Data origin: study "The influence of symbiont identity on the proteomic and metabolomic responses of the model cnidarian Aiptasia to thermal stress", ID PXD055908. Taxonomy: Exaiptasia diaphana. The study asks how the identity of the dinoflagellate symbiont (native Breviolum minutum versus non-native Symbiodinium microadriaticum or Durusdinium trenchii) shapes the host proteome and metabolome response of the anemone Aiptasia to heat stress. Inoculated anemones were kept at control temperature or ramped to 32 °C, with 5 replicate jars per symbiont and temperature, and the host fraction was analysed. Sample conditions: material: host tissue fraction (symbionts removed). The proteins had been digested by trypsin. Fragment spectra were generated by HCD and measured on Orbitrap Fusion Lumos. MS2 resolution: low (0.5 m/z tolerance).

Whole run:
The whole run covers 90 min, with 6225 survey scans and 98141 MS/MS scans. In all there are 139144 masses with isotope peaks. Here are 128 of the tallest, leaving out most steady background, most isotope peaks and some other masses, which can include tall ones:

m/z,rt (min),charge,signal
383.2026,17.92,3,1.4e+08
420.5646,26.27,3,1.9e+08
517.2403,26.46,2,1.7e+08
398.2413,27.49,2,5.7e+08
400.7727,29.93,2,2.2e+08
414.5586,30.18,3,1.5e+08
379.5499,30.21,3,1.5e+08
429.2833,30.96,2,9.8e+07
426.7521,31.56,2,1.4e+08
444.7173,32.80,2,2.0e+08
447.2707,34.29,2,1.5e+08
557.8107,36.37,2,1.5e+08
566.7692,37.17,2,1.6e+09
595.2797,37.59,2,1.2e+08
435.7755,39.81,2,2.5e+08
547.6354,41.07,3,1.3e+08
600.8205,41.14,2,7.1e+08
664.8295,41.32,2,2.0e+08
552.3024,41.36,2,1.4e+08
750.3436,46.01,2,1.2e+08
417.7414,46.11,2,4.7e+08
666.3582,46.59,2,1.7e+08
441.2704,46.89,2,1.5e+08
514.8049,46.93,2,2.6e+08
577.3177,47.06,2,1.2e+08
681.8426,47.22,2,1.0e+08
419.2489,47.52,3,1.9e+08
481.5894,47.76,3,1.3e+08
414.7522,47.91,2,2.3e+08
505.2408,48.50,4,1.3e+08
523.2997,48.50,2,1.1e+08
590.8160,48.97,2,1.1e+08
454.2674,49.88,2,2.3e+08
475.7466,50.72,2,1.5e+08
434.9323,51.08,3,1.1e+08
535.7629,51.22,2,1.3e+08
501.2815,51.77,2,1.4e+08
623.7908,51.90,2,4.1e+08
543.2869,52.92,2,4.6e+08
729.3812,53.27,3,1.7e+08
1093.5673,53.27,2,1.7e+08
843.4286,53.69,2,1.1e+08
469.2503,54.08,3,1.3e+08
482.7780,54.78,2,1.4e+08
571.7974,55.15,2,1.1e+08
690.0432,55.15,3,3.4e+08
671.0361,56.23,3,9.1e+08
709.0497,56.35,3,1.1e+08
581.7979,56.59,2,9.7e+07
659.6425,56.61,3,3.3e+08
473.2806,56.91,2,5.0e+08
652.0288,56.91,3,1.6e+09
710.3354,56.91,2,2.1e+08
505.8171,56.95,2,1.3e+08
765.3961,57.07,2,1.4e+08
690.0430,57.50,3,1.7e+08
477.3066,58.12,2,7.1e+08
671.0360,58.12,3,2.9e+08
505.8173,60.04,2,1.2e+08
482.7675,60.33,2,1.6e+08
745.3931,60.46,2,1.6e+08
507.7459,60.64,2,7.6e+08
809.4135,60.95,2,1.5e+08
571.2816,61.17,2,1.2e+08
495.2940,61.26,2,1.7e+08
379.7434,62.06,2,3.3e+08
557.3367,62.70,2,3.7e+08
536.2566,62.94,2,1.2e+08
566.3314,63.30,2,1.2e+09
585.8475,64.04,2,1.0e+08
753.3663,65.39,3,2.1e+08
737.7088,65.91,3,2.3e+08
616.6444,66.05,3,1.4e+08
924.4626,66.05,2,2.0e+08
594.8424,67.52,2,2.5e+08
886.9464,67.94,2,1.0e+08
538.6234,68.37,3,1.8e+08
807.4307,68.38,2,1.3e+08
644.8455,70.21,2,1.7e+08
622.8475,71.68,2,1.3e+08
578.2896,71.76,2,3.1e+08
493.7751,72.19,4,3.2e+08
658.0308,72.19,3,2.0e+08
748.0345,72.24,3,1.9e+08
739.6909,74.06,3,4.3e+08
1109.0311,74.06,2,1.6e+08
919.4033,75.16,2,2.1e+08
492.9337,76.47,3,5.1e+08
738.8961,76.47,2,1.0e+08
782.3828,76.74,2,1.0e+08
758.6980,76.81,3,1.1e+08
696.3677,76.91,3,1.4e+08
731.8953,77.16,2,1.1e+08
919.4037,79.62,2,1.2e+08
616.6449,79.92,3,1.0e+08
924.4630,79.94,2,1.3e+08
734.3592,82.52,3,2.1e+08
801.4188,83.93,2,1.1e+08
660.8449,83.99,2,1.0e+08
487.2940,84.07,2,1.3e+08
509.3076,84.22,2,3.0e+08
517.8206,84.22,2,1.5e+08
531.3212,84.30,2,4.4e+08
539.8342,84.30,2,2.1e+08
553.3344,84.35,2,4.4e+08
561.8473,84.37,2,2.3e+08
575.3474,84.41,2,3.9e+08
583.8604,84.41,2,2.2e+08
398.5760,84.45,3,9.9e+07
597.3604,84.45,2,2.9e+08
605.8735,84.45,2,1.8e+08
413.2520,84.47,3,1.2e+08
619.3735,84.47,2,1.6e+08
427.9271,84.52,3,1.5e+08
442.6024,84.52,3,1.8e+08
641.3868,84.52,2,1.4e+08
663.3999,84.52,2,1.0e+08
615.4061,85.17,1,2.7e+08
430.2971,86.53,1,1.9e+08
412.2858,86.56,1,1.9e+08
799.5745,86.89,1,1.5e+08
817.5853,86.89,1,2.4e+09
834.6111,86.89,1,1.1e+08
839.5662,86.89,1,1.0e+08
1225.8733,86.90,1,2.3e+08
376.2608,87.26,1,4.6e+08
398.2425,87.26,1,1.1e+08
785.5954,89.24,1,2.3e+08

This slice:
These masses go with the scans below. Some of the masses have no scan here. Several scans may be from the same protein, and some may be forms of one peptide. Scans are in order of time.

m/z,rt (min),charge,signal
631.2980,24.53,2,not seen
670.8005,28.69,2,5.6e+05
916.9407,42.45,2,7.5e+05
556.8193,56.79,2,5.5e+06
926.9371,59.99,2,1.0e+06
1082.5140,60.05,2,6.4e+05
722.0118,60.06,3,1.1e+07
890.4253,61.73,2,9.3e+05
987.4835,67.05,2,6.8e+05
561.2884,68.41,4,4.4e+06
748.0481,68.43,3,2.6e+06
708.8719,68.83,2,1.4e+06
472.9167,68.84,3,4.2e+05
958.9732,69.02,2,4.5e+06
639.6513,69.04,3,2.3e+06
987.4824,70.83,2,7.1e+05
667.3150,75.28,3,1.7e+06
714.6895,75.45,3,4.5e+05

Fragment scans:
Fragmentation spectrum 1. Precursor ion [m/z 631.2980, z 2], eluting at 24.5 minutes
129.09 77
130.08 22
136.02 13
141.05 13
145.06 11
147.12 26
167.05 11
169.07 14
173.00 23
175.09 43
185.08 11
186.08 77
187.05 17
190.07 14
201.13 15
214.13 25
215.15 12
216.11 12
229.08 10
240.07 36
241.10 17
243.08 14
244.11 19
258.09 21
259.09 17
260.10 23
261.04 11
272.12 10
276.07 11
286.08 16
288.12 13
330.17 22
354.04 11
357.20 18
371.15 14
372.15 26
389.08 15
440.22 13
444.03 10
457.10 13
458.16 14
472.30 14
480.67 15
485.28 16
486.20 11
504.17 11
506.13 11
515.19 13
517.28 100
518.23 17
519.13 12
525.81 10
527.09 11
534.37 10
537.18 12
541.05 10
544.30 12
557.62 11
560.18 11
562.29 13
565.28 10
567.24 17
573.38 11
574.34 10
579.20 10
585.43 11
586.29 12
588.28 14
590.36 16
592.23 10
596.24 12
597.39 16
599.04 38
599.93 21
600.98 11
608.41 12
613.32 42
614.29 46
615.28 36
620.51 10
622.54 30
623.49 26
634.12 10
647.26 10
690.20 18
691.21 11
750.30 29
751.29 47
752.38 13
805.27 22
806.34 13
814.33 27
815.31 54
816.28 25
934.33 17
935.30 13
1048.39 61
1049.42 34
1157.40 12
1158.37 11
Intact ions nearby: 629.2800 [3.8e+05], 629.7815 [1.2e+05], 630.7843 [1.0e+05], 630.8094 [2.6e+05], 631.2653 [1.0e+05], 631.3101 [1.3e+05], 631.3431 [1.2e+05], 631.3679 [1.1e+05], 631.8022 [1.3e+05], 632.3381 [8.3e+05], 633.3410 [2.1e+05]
What each peak is: 147.12 -> y1, 260.10 -> y2, 389.08 -> y3, 647.26 -> y5, 805.27 -> y7, 934.33 -> y8, 1048.39 -> y9, 214.13 -> b2, 457.10 -> b4, 129.09 -> y1-H2O, 440.22 -> b4-NH3, 186.08 -> a2, 622.54 -> precursor-H2O^2, 806.34 -> y7+i, 935.30 -> y8+i, 1049.42 -> y9+i
ID: NVNEGTEEEIK
Match confidence: fairly high, 95%
Alternative assignments: nothing close
Protein: Uncharacterized protein (A0A913YNZ0)

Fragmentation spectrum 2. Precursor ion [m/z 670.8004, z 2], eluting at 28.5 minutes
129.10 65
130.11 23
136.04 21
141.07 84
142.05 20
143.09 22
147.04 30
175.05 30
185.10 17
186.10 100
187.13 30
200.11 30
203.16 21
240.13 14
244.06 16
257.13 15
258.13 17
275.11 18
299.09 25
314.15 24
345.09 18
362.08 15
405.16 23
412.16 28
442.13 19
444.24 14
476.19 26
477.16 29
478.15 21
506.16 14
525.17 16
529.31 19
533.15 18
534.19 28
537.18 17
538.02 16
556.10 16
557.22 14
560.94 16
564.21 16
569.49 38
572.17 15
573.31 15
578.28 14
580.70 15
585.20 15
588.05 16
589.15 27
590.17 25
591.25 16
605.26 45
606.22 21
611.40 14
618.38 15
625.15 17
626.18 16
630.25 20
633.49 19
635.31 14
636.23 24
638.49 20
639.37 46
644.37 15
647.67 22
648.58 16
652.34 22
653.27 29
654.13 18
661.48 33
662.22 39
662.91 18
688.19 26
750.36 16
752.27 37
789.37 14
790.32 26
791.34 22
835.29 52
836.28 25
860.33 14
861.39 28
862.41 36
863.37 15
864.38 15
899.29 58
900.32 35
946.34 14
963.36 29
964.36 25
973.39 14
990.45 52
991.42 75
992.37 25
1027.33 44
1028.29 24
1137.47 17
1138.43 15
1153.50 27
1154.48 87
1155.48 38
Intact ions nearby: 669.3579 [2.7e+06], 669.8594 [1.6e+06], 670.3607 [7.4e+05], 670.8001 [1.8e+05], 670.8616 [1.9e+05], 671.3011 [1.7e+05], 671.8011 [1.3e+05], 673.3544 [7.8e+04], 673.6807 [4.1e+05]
What each peak is: 175.05 -> y1, 405.16 -> y3, 534.19 -> y4, 605.26 -> y5, 752.27 -> y6, 899.29 -> y7, 1027.33 -> y8, 1155.48 -> y9, 578.28 -> y9^2, 186.10 -> b3, 314.15 -> b4, 442.13 -> b5, 589.15 -> b6, 1137.47 -> y9-H2O, 572.17 -> b6-NH3, 789.37 -> b8-H2O, 790.32 -> b8-NH3, 662.22 -> precursor-H2O^2, 606.22 -> y5+i, 900.32 -> y7+i, 1028.29 -> y8+i, 1138.43 -> y9-H2O+i
ID: GGAQQFM[Oxidation]AETER
Match confidence: high, 99%
Alternative assignments: nothing close
Protein: CCT-eta (A0A913X485)

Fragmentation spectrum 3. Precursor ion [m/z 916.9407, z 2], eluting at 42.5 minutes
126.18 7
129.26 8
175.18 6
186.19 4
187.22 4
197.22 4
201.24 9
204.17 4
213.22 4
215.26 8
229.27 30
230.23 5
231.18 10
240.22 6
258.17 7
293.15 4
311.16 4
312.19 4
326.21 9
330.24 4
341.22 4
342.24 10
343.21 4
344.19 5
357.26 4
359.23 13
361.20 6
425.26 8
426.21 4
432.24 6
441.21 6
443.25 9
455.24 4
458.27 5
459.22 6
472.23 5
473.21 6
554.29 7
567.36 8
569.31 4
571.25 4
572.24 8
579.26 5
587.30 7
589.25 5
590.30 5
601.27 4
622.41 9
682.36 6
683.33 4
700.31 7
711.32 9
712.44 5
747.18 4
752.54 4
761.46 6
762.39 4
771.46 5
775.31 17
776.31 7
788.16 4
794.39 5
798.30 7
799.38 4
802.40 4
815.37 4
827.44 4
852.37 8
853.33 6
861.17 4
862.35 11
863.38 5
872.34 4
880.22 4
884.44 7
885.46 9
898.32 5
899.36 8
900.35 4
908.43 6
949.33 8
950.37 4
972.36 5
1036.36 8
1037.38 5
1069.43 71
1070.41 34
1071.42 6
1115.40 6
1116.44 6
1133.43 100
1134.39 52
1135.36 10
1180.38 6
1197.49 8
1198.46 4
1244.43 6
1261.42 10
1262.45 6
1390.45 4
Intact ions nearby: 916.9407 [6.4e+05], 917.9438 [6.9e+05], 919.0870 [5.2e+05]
What each peak is: 175.18 -> y1, 361.20 -> y3, 432.24 -> y4, 579.26 -> y5, 775.31 -> y7, 862.35 -> y8, 949.33 -> y9, 1036.36 -> y10, 1133.43 -> y11, 1261.42 -> y12, 1390.45 -> y13, 229.27 -> b2, 342.24 -> b3, 443.25 -> b4, 572.24 -> b5, 700.31 -> b6, 884.44 -> b8, 344.19 -> y3-NH3, 1115.40 -> y11-H2O, 1116.44 -> y11-NH3, 622.41 -> y12-H2O^2, 425.26 -> b4-H2O, 554.29 -> b5-H2O, 682.36 -> b6-H2O, 201.24 -> a2, 776.31 -> y7+i, 863.38 -> y8+i, 950.37 -> y9+i, 1037.38 -> y10+i, 1134.39 -> y11+i, 1262.45 -> y12+i
ID: VEITEQPSSSPVM[Oxidation]AGER
Match confidence: high, 99%
Alternative assignments: nothing close
Protein: Ig-like domain-containing protein (A0A913YXT2)

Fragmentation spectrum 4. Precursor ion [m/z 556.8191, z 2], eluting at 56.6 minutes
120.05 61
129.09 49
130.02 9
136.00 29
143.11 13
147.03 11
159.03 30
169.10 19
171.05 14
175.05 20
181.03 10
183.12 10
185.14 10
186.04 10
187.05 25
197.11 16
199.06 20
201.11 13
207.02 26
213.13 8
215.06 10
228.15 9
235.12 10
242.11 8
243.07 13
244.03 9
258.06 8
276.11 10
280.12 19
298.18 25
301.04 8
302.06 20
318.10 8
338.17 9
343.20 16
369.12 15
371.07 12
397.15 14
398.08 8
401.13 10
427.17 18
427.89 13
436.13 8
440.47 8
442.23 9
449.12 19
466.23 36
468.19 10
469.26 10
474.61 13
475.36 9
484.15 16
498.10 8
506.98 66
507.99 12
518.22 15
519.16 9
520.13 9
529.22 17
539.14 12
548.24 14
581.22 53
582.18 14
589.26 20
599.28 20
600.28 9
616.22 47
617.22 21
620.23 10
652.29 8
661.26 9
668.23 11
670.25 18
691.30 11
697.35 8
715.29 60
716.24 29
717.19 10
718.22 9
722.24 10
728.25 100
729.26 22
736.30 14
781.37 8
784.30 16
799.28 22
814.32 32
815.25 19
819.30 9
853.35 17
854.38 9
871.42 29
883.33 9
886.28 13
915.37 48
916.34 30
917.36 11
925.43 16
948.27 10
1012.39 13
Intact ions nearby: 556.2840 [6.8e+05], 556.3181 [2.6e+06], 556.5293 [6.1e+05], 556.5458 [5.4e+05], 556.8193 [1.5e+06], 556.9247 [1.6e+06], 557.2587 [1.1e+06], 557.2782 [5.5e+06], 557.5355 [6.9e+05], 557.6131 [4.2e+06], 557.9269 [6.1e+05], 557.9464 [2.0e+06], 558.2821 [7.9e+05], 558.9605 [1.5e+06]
What each peak is: 175.05 -> y1, 343.20 -> y3, 529.22 -> y4, 616.22 -> y5, 715.29 -> y6, 814.32 -> y7, 915.37 -> y8, 1012.39 -> y9, 506.98 -> y9^2, 197.11 -> b2, 298.18 -> b3, 397.15 -> b4, 280.12 -> b3-H2O, 169.10 -> a2, 369.12 -> a4, 159.03 -> imm W, 617.22 -> y5+i, 716.24 -> y6+i, 815.25 -> y7+i, 916.34 -> y8+i
ID: VPTVVSWPAR via the M+1 peak
Match confidence: high, 99%
Alternative assignments: nothing close
Protein: Sulfatase N-terminal domain-containing protein (A0A913Y1R4)

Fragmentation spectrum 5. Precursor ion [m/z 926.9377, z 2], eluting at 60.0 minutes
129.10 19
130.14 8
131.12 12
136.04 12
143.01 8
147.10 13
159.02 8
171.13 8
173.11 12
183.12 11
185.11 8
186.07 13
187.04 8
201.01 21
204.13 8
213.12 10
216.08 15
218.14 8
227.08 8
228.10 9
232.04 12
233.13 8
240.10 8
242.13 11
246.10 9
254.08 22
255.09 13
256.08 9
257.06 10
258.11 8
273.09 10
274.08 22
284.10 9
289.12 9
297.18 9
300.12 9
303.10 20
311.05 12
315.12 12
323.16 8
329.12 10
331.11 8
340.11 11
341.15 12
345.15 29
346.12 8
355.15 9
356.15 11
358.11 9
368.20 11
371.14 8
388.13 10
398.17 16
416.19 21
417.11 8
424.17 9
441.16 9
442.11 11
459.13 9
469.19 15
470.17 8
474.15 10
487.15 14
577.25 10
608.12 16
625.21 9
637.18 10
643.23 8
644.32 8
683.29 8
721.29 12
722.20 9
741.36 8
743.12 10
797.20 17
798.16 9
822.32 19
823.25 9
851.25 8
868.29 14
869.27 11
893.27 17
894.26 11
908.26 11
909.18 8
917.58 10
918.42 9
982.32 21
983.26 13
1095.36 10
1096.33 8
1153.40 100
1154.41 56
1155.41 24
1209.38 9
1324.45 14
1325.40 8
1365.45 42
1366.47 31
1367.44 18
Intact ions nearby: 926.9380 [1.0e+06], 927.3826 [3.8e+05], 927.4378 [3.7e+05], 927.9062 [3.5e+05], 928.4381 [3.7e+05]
What each peak is: 147.10 -> y1, 218.14 -> y2, 289.12 -> y3, 474.15 -> y5, 637.18 -> y6, 797.20 -> y7, 868.29 -> y8, 982.32 -> y9, 1095.36 -> y10, 1209.38 -> y11, 1324.45 -> y12, 274.08 -> b2, 345.15 -> b3, 416.19 -> b4, 129.10 -> y1-H2O, 201.01 -> y2-NH3, 398.17 -> b4-H2O, 741.36 -> b7-NH3, 246.10 -> a2, 388.13 -> a4, 136.04 -> imm Y, 417.11 -> b4+i, 798.16 -> y7+i, 983.26 -> y9+i, 1096.33 -> y10+i, 1325.40 -> y12+i
ID: LC[Carbamidomethyl]AAIDNLNAC[Carbamidomethyl]YNAAAK
Match confidence: high, 99%
Alternative assignments: nothing close
Protein: Secreted protein (A0A913XC68)

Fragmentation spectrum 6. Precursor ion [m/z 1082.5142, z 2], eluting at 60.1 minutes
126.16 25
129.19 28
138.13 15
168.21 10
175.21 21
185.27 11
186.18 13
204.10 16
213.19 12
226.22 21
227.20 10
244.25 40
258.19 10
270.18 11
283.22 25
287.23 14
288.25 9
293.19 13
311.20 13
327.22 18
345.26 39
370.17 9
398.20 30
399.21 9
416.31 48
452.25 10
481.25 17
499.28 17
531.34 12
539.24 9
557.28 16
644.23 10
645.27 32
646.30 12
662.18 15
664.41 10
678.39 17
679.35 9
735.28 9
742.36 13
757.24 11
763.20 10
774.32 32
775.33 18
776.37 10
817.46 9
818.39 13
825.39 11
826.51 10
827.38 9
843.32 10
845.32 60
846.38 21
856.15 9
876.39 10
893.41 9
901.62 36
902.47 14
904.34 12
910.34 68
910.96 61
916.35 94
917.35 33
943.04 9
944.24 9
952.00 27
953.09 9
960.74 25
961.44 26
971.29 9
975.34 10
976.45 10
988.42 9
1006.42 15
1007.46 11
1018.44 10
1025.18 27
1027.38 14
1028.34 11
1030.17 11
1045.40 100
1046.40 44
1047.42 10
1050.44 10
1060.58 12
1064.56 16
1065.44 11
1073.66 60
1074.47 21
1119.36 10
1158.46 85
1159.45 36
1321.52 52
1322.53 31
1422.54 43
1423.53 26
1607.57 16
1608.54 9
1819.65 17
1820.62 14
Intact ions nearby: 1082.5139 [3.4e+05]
What each peak is: 416.31 -> y3, 531.34 -> y4, 645.27 -> y5, 774.32 -> y6, 845.32 -> y7, 916.35 -> y8, 1045.40 -> y9, 1158.46 -> y10, 1321.52 -> y11, 1422.54 -> y12, 1607.57 -> y14, 1819.65 -> y16, 910.34 -> y16^2, 1025.18 -> y18^2, 345.26 -> b3, 557.28 -> b5, 742.36 -> b7, 843.32 -> b8, 1006.42 -> b9, 1119.36 -> b10, 817.46 -> b15^2, 270.18 -> y2-H2O, 398.20 -> y3-H2O, 757.24 -> y6-NH3, 1027.38 -> y9-H2O, 539.24 -> b5-H2O, 825.39 -> b8-H2O, 988.42 -> b9-H2O, 1073.66 -> precursor-H2O^2, 399.21 -> y3-H2O+i, 646.30 -> y5+i, 775.33 -> y6+i, 846.38 -> y7+i, 917.35 -> y8+i, 1007.46 -> b9+i, 1046.40 -> y9+i, 1159.45 -> y10+i, 1322.53 -> y11+i, 1423.53 -> y12+i, 1608.54 -> y14+i, 1820.62 -> y16+i
ID: DKTPDGQTYLEAAENDQLR
Match confidence: high, 99%
Alternative assignments: nothing close
Protein: Myotrophin (A0A913X622)

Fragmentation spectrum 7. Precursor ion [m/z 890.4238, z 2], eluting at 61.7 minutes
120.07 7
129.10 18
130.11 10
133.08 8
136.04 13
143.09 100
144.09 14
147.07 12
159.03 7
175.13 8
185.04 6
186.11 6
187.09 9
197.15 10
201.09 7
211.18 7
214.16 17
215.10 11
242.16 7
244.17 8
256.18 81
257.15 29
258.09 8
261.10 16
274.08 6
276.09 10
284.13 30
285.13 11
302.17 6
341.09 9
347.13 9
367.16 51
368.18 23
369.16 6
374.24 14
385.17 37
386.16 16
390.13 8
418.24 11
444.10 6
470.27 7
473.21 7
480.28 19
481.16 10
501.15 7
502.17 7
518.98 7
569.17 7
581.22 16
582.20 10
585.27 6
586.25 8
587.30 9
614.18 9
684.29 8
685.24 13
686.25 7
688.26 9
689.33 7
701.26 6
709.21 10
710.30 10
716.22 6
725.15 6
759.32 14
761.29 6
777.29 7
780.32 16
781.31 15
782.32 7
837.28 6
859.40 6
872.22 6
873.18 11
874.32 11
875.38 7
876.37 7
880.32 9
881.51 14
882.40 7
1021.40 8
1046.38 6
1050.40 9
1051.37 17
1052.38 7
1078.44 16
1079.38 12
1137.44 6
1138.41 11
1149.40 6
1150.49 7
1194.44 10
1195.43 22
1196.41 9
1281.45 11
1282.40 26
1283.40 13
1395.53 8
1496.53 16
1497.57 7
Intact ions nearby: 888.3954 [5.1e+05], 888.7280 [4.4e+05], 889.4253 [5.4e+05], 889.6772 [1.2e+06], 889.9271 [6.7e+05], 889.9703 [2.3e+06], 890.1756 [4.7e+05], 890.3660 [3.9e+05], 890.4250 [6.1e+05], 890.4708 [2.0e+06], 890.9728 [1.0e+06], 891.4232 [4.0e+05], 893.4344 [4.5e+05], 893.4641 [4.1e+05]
What each peak is: 147.07 -> y1, 261.10 -> y2, 473.21 -> y4, 587.30 -> y5, 688.26 -> y6, 1078.44 -> y10, 1149.40 -> y11, 242.16 -> b2, 129.10 -> y1-H2O, 244.17 -> y2-NH3, 569.17 -> y5-H2O, 385.17 -> b3-NH3, 614.18 -> b5-NH3, 684.29 -> b6-H2O, 685.24 -> b6-NH3, 214.16 -> a2, 374.24 -> y3 or a3, 759.32 -> y7 or b7, 881.51 -> precursor-H2O^2, 120.07 -> imm F, 686.25 -> b6-NH3+i, 1079.38 -> y10+i
ID: QLC[Carbamidomethyl]DNAGFDATNVLNK
Match confidence: high, 99%
Alternative assignments: nothing close
Protein: CCT-eta (A0A913X485)

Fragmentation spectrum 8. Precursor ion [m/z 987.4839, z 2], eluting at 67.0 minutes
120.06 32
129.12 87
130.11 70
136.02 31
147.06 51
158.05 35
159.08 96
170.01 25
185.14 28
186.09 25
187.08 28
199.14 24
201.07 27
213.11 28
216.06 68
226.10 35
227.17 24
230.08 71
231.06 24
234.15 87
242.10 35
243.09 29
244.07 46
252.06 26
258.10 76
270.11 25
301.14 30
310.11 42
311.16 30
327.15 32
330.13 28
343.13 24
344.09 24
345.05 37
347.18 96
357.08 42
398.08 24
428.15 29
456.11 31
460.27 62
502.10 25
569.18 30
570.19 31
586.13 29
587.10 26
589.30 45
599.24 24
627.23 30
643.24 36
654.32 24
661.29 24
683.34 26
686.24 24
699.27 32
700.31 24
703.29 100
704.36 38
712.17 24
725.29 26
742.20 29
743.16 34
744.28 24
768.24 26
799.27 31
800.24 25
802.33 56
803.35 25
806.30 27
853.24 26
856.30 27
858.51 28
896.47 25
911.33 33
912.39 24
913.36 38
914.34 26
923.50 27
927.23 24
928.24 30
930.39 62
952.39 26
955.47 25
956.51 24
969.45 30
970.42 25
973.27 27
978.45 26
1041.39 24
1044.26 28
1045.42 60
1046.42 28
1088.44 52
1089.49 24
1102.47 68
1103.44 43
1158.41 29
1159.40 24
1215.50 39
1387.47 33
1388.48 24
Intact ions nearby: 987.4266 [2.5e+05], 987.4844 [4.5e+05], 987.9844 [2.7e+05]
What each peak is: 147.06 -> y1, 234.15 -> y2, 347.18 -> y3, 460.27 -> y4, 589.30 -> y5, 703.29 -> y6, 802.33 -> y7, 930.39 -> y8, 1045.42 -> y9, 1387.47 -> y12, 258.10 -> b2, 345.05 -> b3, 1044.26 -> b9, 129.12 -> y1-H2O, 330.13 -> y3-NH3, 327.15 -> b3-H2O, 456.11 -> b4-NH3, 569.18 -> b5-H2O, 570.19 -> b5-NH3, 627.23 -> b6-NH3, 799.27 -> b7-NH3, 911.33 -> b8-H2O, 230.08 -> a2, 978.45 -> precursor-H2O^2, 704.36 -> y6+i, 803.35 -> y7+i, 912.39 -> b8-H2O+i, 1046.42 -> y9+i, 1388.48 -> y12+i
ID: WASQNGD[Carbamidomethyl]IDQVNEILSK
Match confidence: low, 40%
Alternative assignments: WASQNGDID[Carbamidomethyl]QVNEILSK (very low, 35%)
Too few site-determining ions to place the modification firmly.
Protein: Myotrophin (A0A913X622), if the peptide is right

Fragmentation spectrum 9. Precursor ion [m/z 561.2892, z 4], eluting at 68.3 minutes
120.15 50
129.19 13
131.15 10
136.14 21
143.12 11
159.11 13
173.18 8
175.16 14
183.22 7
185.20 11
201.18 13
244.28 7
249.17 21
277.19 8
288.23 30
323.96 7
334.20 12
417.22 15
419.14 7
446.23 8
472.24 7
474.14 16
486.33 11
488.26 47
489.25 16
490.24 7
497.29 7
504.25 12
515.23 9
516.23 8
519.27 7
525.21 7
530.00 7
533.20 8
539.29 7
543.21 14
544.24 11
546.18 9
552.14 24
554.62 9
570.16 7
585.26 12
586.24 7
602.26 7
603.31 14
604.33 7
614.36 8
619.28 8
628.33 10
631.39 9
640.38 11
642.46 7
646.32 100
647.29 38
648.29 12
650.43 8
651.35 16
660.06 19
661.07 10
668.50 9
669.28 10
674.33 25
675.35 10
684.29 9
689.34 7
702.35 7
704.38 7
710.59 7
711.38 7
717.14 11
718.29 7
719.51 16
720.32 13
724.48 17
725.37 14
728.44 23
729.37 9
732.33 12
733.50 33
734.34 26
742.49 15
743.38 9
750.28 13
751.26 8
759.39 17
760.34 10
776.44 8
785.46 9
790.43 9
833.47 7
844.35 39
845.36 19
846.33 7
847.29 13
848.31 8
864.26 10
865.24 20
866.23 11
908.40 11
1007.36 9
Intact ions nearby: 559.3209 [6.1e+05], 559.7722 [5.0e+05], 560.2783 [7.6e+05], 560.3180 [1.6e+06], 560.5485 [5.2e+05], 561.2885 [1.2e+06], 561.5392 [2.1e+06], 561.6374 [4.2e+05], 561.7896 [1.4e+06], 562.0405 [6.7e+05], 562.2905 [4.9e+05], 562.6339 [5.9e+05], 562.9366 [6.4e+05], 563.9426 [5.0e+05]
What each peak is: 175.16 -> y1, 288.23 -> y2, 417.22 -> y3, 488.26 -> y4, 646.32 -> y6, 759.39 -> y7, 539.29 -> y10^2, 689.34 -> y13^2, 504.25 -> b4, 603.31 -> b5, 750.28 -> b6, 497.29 -> b8^2, 640.38 -> b11^2, 669.28 -> b12^2, 628.33 -> y6-H2O, 585.26 -> b5-H2O, 732.33 -> b6-H2O, 631.39 -> b11-H2O^2, 733.50 -> b13-H2O^2, 833.47 -> b15-H2O^2, 120.15 -> imm F, 489.25 -> y4+i, 604.33 -> b5+i, 647.29 -> y6+i, 751.26 -> b6+i, 760.34 -> y7+i
ID: EAFRVFDKDGNGFISAAELR
Match confidence: high, 99%
Alternative assignments: nothing close
Protein: EF-hand domain-containing protein (A0A913Y8W5)

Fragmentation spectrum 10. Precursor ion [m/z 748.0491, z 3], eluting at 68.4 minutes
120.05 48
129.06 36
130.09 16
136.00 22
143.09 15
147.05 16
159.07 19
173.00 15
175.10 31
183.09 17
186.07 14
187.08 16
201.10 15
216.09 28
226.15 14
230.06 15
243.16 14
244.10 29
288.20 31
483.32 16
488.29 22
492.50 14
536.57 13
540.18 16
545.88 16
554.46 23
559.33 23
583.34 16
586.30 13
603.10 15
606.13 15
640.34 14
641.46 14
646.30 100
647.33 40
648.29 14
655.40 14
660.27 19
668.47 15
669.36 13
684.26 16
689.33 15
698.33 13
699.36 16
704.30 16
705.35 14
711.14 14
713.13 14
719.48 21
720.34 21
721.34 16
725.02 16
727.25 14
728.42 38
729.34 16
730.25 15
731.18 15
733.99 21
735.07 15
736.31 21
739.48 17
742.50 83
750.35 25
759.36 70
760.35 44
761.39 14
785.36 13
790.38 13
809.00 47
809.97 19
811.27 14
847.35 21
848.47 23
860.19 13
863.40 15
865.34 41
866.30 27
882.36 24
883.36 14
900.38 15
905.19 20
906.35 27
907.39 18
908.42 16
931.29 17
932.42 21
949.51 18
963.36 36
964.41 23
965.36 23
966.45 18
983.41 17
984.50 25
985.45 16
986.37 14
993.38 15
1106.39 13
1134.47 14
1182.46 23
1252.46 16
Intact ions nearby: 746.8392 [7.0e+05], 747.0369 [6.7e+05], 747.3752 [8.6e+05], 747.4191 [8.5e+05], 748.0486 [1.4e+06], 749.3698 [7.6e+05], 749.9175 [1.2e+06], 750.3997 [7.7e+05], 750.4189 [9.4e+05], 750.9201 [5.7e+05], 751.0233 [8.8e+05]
The same neutral mass as scan 9, at another charge and at about the same time. Recurring here: that scan's b6, b11^2, y1, y2, y4, y6, y7 and y13^2.
What each peak is: 175.10 -> y1, 288.20 -> y2, 488.29 -> y4, 559.33 -> y5, 646.30 -> y6, 759.36 -> y7, 906.35 -> y8, 963.36 -> y9, 1134.47 -> y11, 689.33 -> y13^2, 201.10 -> b2, 750.35 -> b6, 865.34 -> b7, 993.38 -> b8, 583.34 -> b10^2, 640.34 -> b11^2, 742.50 -> b13^2, 847.35 -> b7-H2O, 173.00 -> a2, 120.05 -> imm F, 647.33 -> y6+i, 760.35 -> y7+i, 866.30 -> b7+i, 907.39 -> y8+i, 964.41 -> y9+i
ID: EAFRVFDKDGNGFISAAELR
Match confidence: high, 99%
Alternative assignments: nothing close
Protein: EF-hand domain-containing protein (A0A913Y8W5)

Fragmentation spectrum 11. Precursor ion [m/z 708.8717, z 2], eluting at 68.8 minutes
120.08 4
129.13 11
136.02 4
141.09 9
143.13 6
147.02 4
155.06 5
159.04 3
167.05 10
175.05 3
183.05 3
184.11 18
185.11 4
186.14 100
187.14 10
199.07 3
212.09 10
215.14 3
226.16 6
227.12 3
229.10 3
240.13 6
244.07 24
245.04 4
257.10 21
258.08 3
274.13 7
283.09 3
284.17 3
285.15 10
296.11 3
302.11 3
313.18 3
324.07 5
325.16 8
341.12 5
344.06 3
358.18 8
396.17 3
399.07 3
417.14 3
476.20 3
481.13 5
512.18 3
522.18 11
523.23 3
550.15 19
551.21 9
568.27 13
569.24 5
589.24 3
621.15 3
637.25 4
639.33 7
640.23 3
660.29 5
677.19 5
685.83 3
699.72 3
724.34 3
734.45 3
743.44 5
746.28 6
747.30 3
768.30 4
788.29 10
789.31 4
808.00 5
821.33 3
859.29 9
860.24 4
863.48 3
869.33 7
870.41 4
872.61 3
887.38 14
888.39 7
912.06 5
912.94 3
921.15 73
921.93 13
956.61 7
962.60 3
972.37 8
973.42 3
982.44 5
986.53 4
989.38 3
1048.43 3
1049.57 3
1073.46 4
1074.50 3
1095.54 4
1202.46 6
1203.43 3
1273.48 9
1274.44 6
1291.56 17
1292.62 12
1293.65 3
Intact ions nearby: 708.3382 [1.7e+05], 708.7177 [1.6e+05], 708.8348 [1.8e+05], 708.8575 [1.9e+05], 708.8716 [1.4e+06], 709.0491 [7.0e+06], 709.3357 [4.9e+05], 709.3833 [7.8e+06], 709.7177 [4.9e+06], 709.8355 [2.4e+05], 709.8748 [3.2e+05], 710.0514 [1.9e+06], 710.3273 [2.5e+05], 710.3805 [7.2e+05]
What each peak is: 175.05 -> y1, 274.13 -> y2, 476.20 -> y4, 589.24 -> y5, 660.29 -> y6, 788.29 -> y7, 887.38 -> y8, 986.53 -> y9, 229.10 -> b2, 344.06 -> b3, 257.10 -> y2-NH3, 212.09 -> b2-NH3, 512.18 -> b5-H2O, 789.31 -> y7+i, 888.39 -> y8+i
ID: IDDSVVQAISDVR
Match confidence: fairly high, 90%
Alternative assignments: nothing close
Protein: Coactosin-like protein (A0A913XYB4)

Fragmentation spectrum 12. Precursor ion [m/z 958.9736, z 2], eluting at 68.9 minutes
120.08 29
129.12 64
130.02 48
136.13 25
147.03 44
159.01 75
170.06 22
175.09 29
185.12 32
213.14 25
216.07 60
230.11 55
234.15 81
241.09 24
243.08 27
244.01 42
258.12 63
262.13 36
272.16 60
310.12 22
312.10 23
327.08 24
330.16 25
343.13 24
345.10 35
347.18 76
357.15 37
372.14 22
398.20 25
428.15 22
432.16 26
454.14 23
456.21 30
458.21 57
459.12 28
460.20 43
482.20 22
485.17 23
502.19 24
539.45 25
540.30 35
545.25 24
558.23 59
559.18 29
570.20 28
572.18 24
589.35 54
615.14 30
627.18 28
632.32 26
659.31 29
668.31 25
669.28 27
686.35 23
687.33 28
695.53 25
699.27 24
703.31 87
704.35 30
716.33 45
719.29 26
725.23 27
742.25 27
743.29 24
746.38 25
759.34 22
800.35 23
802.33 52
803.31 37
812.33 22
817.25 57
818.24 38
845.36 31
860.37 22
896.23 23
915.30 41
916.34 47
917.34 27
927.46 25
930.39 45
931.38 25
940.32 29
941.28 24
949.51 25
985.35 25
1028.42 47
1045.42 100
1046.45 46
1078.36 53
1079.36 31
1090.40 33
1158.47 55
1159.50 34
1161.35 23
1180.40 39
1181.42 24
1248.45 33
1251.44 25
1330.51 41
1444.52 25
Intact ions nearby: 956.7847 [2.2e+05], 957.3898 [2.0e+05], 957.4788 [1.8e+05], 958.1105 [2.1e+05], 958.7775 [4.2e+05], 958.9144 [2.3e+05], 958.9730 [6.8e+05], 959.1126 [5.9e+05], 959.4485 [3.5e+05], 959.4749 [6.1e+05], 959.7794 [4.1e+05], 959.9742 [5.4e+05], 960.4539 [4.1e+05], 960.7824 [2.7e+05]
What each peak is: 147.03 -> y1, 234.15 -> y2, 347.18 -> y3, 460.20 -> y4, 589.35 -> y5, 703.31 -> y6, 802.33 -> y7, 930.39 -> y8, 1045.42 -> y9, 1158.47 -> y10, 1330.51 -> y12, 1444.52 -> y13, 258.12 -> b2, 345.10 -> b3, 759.34 -> b7, 129.12 -> y1-H2O, 330.16 -> y3-NH3, 572.18 -> y5-NH3, 686.35 -> y6-NH3, 327.08 -> b3-H2O, 570.20 -> b5-NH3, 627.18 -> b6-NH3, 742.25 -> b7-NH3, 230.11 -> a2, 704.35 -> y6+i, 931.38 -> y8+i, 1046.45 -> y9+i, 1159.50 -> y10+i
ID: WASQNGDIDQVNEILSK
Match confidence: high, 99%
Alternative assignments: nothing close
Protein: Myotrophin (A0A913X622)

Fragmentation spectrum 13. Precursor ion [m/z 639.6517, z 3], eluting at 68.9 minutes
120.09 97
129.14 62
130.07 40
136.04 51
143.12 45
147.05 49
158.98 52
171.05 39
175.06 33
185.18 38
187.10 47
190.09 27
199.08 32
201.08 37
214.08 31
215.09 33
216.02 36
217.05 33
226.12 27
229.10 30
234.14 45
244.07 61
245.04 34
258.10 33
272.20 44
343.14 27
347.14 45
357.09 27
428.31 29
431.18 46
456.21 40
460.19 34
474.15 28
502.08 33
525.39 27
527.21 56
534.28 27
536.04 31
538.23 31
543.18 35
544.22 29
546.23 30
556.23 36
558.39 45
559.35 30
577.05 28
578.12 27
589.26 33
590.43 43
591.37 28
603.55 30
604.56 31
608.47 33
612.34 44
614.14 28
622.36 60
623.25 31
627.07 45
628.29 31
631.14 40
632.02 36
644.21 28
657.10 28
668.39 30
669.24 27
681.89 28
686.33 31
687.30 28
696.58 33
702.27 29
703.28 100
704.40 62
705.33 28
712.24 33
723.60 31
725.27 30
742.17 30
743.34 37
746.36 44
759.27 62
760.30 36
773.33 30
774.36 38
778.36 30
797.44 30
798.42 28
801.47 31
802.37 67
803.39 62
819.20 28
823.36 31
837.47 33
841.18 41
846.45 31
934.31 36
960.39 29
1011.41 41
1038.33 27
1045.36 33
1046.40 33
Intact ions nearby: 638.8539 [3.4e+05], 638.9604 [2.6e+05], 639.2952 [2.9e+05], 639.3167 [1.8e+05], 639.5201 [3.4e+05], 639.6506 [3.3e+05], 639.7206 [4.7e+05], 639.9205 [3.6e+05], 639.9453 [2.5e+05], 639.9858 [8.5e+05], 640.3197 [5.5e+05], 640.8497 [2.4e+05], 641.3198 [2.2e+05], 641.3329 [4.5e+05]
The same neutral mass as scan 12, at another charge and at about the same time. The peaks in common include scan 12's b7, y1, y2, y3, y4, y5, y6 and y7.
What each peak is: 147.05 -> y1, 234.14 -> y2, 347.14 -> y3, 460.19 -> y4, 589.26 -> y5, 703.28 -> y6, 802.37 -> y7, 258.10 -> b2, 644.21 -> b6, 759.27 -> b7, 558.39 -> b10^2, 158.98 -> imm W, 760.30 -> b7+i
ID: WASQNGDIDQVNEILSK
Match confidence: high, 99%
Alternative assignments: nothing close
Protein: Myotrophin (A0A913X622)

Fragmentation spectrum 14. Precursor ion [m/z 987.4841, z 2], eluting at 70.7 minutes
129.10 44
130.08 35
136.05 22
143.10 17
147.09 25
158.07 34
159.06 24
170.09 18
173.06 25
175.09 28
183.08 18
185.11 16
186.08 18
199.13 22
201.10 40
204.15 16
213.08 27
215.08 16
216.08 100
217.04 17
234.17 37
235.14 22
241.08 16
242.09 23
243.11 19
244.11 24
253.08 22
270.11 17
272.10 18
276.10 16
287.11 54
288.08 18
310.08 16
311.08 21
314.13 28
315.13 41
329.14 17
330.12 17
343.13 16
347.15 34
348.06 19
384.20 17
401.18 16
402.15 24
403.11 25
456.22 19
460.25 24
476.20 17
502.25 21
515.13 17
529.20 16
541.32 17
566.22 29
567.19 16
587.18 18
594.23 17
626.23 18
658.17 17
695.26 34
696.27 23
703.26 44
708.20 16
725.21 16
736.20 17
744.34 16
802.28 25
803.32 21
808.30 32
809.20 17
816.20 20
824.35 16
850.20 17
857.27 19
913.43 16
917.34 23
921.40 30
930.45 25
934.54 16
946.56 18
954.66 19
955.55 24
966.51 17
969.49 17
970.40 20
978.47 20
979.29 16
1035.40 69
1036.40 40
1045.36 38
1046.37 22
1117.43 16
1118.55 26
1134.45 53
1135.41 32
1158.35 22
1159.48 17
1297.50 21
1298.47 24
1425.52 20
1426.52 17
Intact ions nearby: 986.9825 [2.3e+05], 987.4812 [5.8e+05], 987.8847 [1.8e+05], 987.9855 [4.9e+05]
Compared with scan 13, this peptide measures about 57.02 Da heavier. Recurring here: scan 13's y1, y2, y3, y4, y6 and y7. Moved by the same mass: scan 13's b2 to 315.13, b7 to 816.20.
What each peak is: 147.09 -> y1, 234.17 -> y2, 347.15 -> y3, 460.25 -> y4, 703.26 -> y6, 802.28 -> y7, 930.45 -> y8, 1045.36 -> y9, 244.11 -> b1, 315.13 -> b2, 402.15 -> b3, 816.20 -> b7, 129.10 -> y1-H2O, 329.14 -> y3-H2O, 913.43 -> y8-NH3, 384.20 -> b3-H2O, 626.23 -> b5-H2O, 216.08 -> a1, 287.11 -> a2, 502.25 -> a4, 978.47 -> precursor-H2O^2, 1046.37 -> y9+i
ID: [Carbamidomethyl]-WASQNGDIDQVNEILSK
Match confidence: fairly high, 90%
Alternative assignments: nothing close
Protein: Myotrophin (A0A913X622)

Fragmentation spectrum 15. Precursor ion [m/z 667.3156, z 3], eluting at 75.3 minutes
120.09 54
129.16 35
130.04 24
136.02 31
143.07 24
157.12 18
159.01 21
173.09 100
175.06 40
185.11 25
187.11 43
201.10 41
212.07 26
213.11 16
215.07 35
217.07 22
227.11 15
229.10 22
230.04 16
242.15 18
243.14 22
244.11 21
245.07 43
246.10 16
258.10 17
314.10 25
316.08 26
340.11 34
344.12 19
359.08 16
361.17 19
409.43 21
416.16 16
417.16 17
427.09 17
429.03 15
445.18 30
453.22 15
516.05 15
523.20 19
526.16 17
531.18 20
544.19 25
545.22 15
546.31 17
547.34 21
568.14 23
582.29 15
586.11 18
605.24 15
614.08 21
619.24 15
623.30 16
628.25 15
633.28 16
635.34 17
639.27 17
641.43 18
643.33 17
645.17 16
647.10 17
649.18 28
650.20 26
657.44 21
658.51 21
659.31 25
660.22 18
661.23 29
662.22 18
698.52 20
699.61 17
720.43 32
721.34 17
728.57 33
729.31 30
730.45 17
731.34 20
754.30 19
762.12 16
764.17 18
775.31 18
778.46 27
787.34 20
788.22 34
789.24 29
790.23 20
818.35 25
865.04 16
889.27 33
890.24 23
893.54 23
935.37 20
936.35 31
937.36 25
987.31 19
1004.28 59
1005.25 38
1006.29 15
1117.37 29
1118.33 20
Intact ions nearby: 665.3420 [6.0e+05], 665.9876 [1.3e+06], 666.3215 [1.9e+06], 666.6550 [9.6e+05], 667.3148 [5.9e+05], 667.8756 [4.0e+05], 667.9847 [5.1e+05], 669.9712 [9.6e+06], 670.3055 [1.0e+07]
What each peak is: 175.06 -> y1, 361.17 -> y2, 661.23 -> y4, 775.31 -> y5, 889.27 -> y6, 1004.28 -> y7, 1117.37 -> y8, 728.57 -> y11^2, 778.46 -> y12^2, 201.10 -> b2, 316.08 -> b3, 544.19 -> b5, 427.09 -> b4-H2O, 526.16 -> b5-H2O, 173.09 -> a2, 445.18 -> b4 or y6^2, 547.34 -> y3 or b10-H2O^2, 623.30 -> y9^2 or b6-H2O, 159.01 -> imm W, 890.24 -> y6+i, 1005.25 -> y7+i, 1118.33 -> y8+i
ID: SIDEVPNQLDNNNWWR
Match confidence: high, 99%
Alternative assignments: nothing close
Protein: Sulfatase N-terminal domain-containing protein (A0A913Y1R4)

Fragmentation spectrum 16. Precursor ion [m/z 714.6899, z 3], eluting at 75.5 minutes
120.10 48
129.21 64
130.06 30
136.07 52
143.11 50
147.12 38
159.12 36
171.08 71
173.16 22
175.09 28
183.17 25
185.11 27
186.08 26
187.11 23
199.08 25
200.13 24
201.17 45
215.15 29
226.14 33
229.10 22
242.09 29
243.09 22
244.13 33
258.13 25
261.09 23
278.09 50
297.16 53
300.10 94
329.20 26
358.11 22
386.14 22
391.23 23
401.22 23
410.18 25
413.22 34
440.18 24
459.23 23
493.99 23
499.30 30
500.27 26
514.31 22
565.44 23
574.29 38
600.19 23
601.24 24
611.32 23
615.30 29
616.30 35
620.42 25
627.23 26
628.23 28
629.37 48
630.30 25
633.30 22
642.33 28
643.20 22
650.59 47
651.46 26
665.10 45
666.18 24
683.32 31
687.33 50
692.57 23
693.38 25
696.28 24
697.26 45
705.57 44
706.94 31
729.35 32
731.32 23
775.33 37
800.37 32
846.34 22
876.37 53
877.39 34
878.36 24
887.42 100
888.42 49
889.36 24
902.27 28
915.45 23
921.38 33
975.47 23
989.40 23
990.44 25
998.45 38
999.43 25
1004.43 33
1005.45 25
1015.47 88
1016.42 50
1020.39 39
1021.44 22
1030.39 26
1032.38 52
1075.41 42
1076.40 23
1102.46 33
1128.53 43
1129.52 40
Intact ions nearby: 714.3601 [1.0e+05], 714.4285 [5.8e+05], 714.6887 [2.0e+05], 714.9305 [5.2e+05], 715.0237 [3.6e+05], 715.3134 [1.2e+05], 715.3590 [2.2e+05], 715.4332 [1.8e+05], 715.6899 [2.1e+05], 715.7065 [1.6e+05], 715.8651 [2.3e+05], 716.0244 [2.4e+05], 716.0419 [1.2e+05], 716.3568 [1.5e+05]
What each peak is: 175.09 -> y1, 401.22 -> y3, 514.31 -> y4, 615.30 -> y5, 775.33 -> y6, 876.37 -> y7, 1004.43 -> y8, 1075.41 -> y9, 650.59 -> y11^2, 990.44 -> y17^2, 278.09 -> b2, 391.23 -> b3, 975.47 -> b17-H2O^2, 120.10 -> imm F, 136.07 -> imm Y, 877.39 -> y7+i, 1005.45 -> y8+i, 1076.40 -> y9+i
ID: YNIFSGC[Carbamidomethyl]PQAQTC[Carbamidomethyl]TIILR
Match confidence: high, 99%
Alternative assignments: nothing close
Protein: CCT-eta (A0A913X485)

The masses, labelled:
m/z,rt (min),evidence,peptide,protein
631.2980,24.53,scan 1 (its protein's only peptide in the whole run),NVNEGTEEEIK,Uncharacterized protein (A0A913YNZ0) (rests on one peptide)
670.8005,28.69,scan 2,GGAQQFM[Oxidation]AETER,CCT-eta (A0A913X485)
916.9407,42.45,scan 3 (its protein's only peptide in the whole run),VEITEQPSSSPVM[Oxidation]AGER,Ig-like domain-containing protein (A0A913YXT2) (rests on one peptide)
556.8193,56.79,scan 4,VPTVVSWPAR via the M+1 peak,Sulfatase N-terminal domain-containing protein (A0A913Y1R4)
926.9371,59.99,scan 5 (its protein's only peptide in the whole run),LC[Carbamidomethyl]AAIDNLNAC[Carbamidomethyl]YNAAAK,Secreted protein (A0A913XC68) (rests on one peptide)
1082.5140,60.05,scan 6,DKTPDGQTYLEAAENDQLR,Myotrophin (A0A913X622)
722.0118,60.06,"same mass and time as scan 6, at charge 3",DKTPDGQTYLEAAENDQLR,Myotrophin (A0A913X622)
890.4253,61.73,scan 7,QLC[Carbamidomethyl]DNAGFDATNVLNK,CCT-eta (A0A913X485)
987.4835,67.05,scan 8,WASQNGD[Carbamidomethyl]IDQVNEILSK (only a guess),"Myotrophin (A0A913X622), if the peptide is right"
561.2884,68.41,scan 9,EAFRVFDKDGNGFISAAELR,EF-hand domain-containing protein (A0A913Y8W5)
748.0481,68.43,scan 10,EAFRVFDKDGNGFISAAELR,EF-hand domain-containing protein (A0A913Y8W5)
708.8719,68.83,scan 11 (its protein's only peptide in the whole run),IDDSVVQAISDVR,Coactosin-like protein (A0A913XYB4) (rests on one peptide)
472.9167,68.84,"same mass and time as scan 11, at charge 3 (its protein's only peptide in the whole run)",IDDSVVQAISDVR,Coactosin-like protein (A0A913XYB4) (rests on one peptide)
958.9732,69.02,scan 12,WASQNGDIDQVNEILSK,Myotrophin (A0A913X622)
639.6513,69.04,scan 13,WASQNGDIDQVNEILSK,Myotrophin (A0A913X622)
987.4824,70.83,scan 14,[Carbamidomethyl]-WASQNGDIDQVNEILSK,Myotrophin (A0A913X622)
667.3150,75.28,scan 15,SIDEVPNQLDNNNWWR,Sulfatase N-terminal domain-containing protein (A0A913Y1R4)
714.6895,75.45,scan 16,YNIFSGC[Carbamidomethyl]PQAQTC[Carbamidomethyl]TIILR,CCT-eta (A0A913X485)

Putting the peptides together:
- Scans 2, 7 and 16: 3 peptides of CCT-eta (A0A913X485). These scans cover residues 208-237 and 298-313 of its 395 residues.
- Scans 4 and 15: 2 peptides of Sulfatase N-terminal domain-containing protein (A0A913Y1R4). These scans cover residues 371-380 and 529-544 of its 573 residues.
- Scans 6, 12, 13 and 14: 2 peptides of Myotrophin (A0A913X622). These scans cover residues 12-28 and 100-118 of its 124 residues. Scan 8 may belong here too.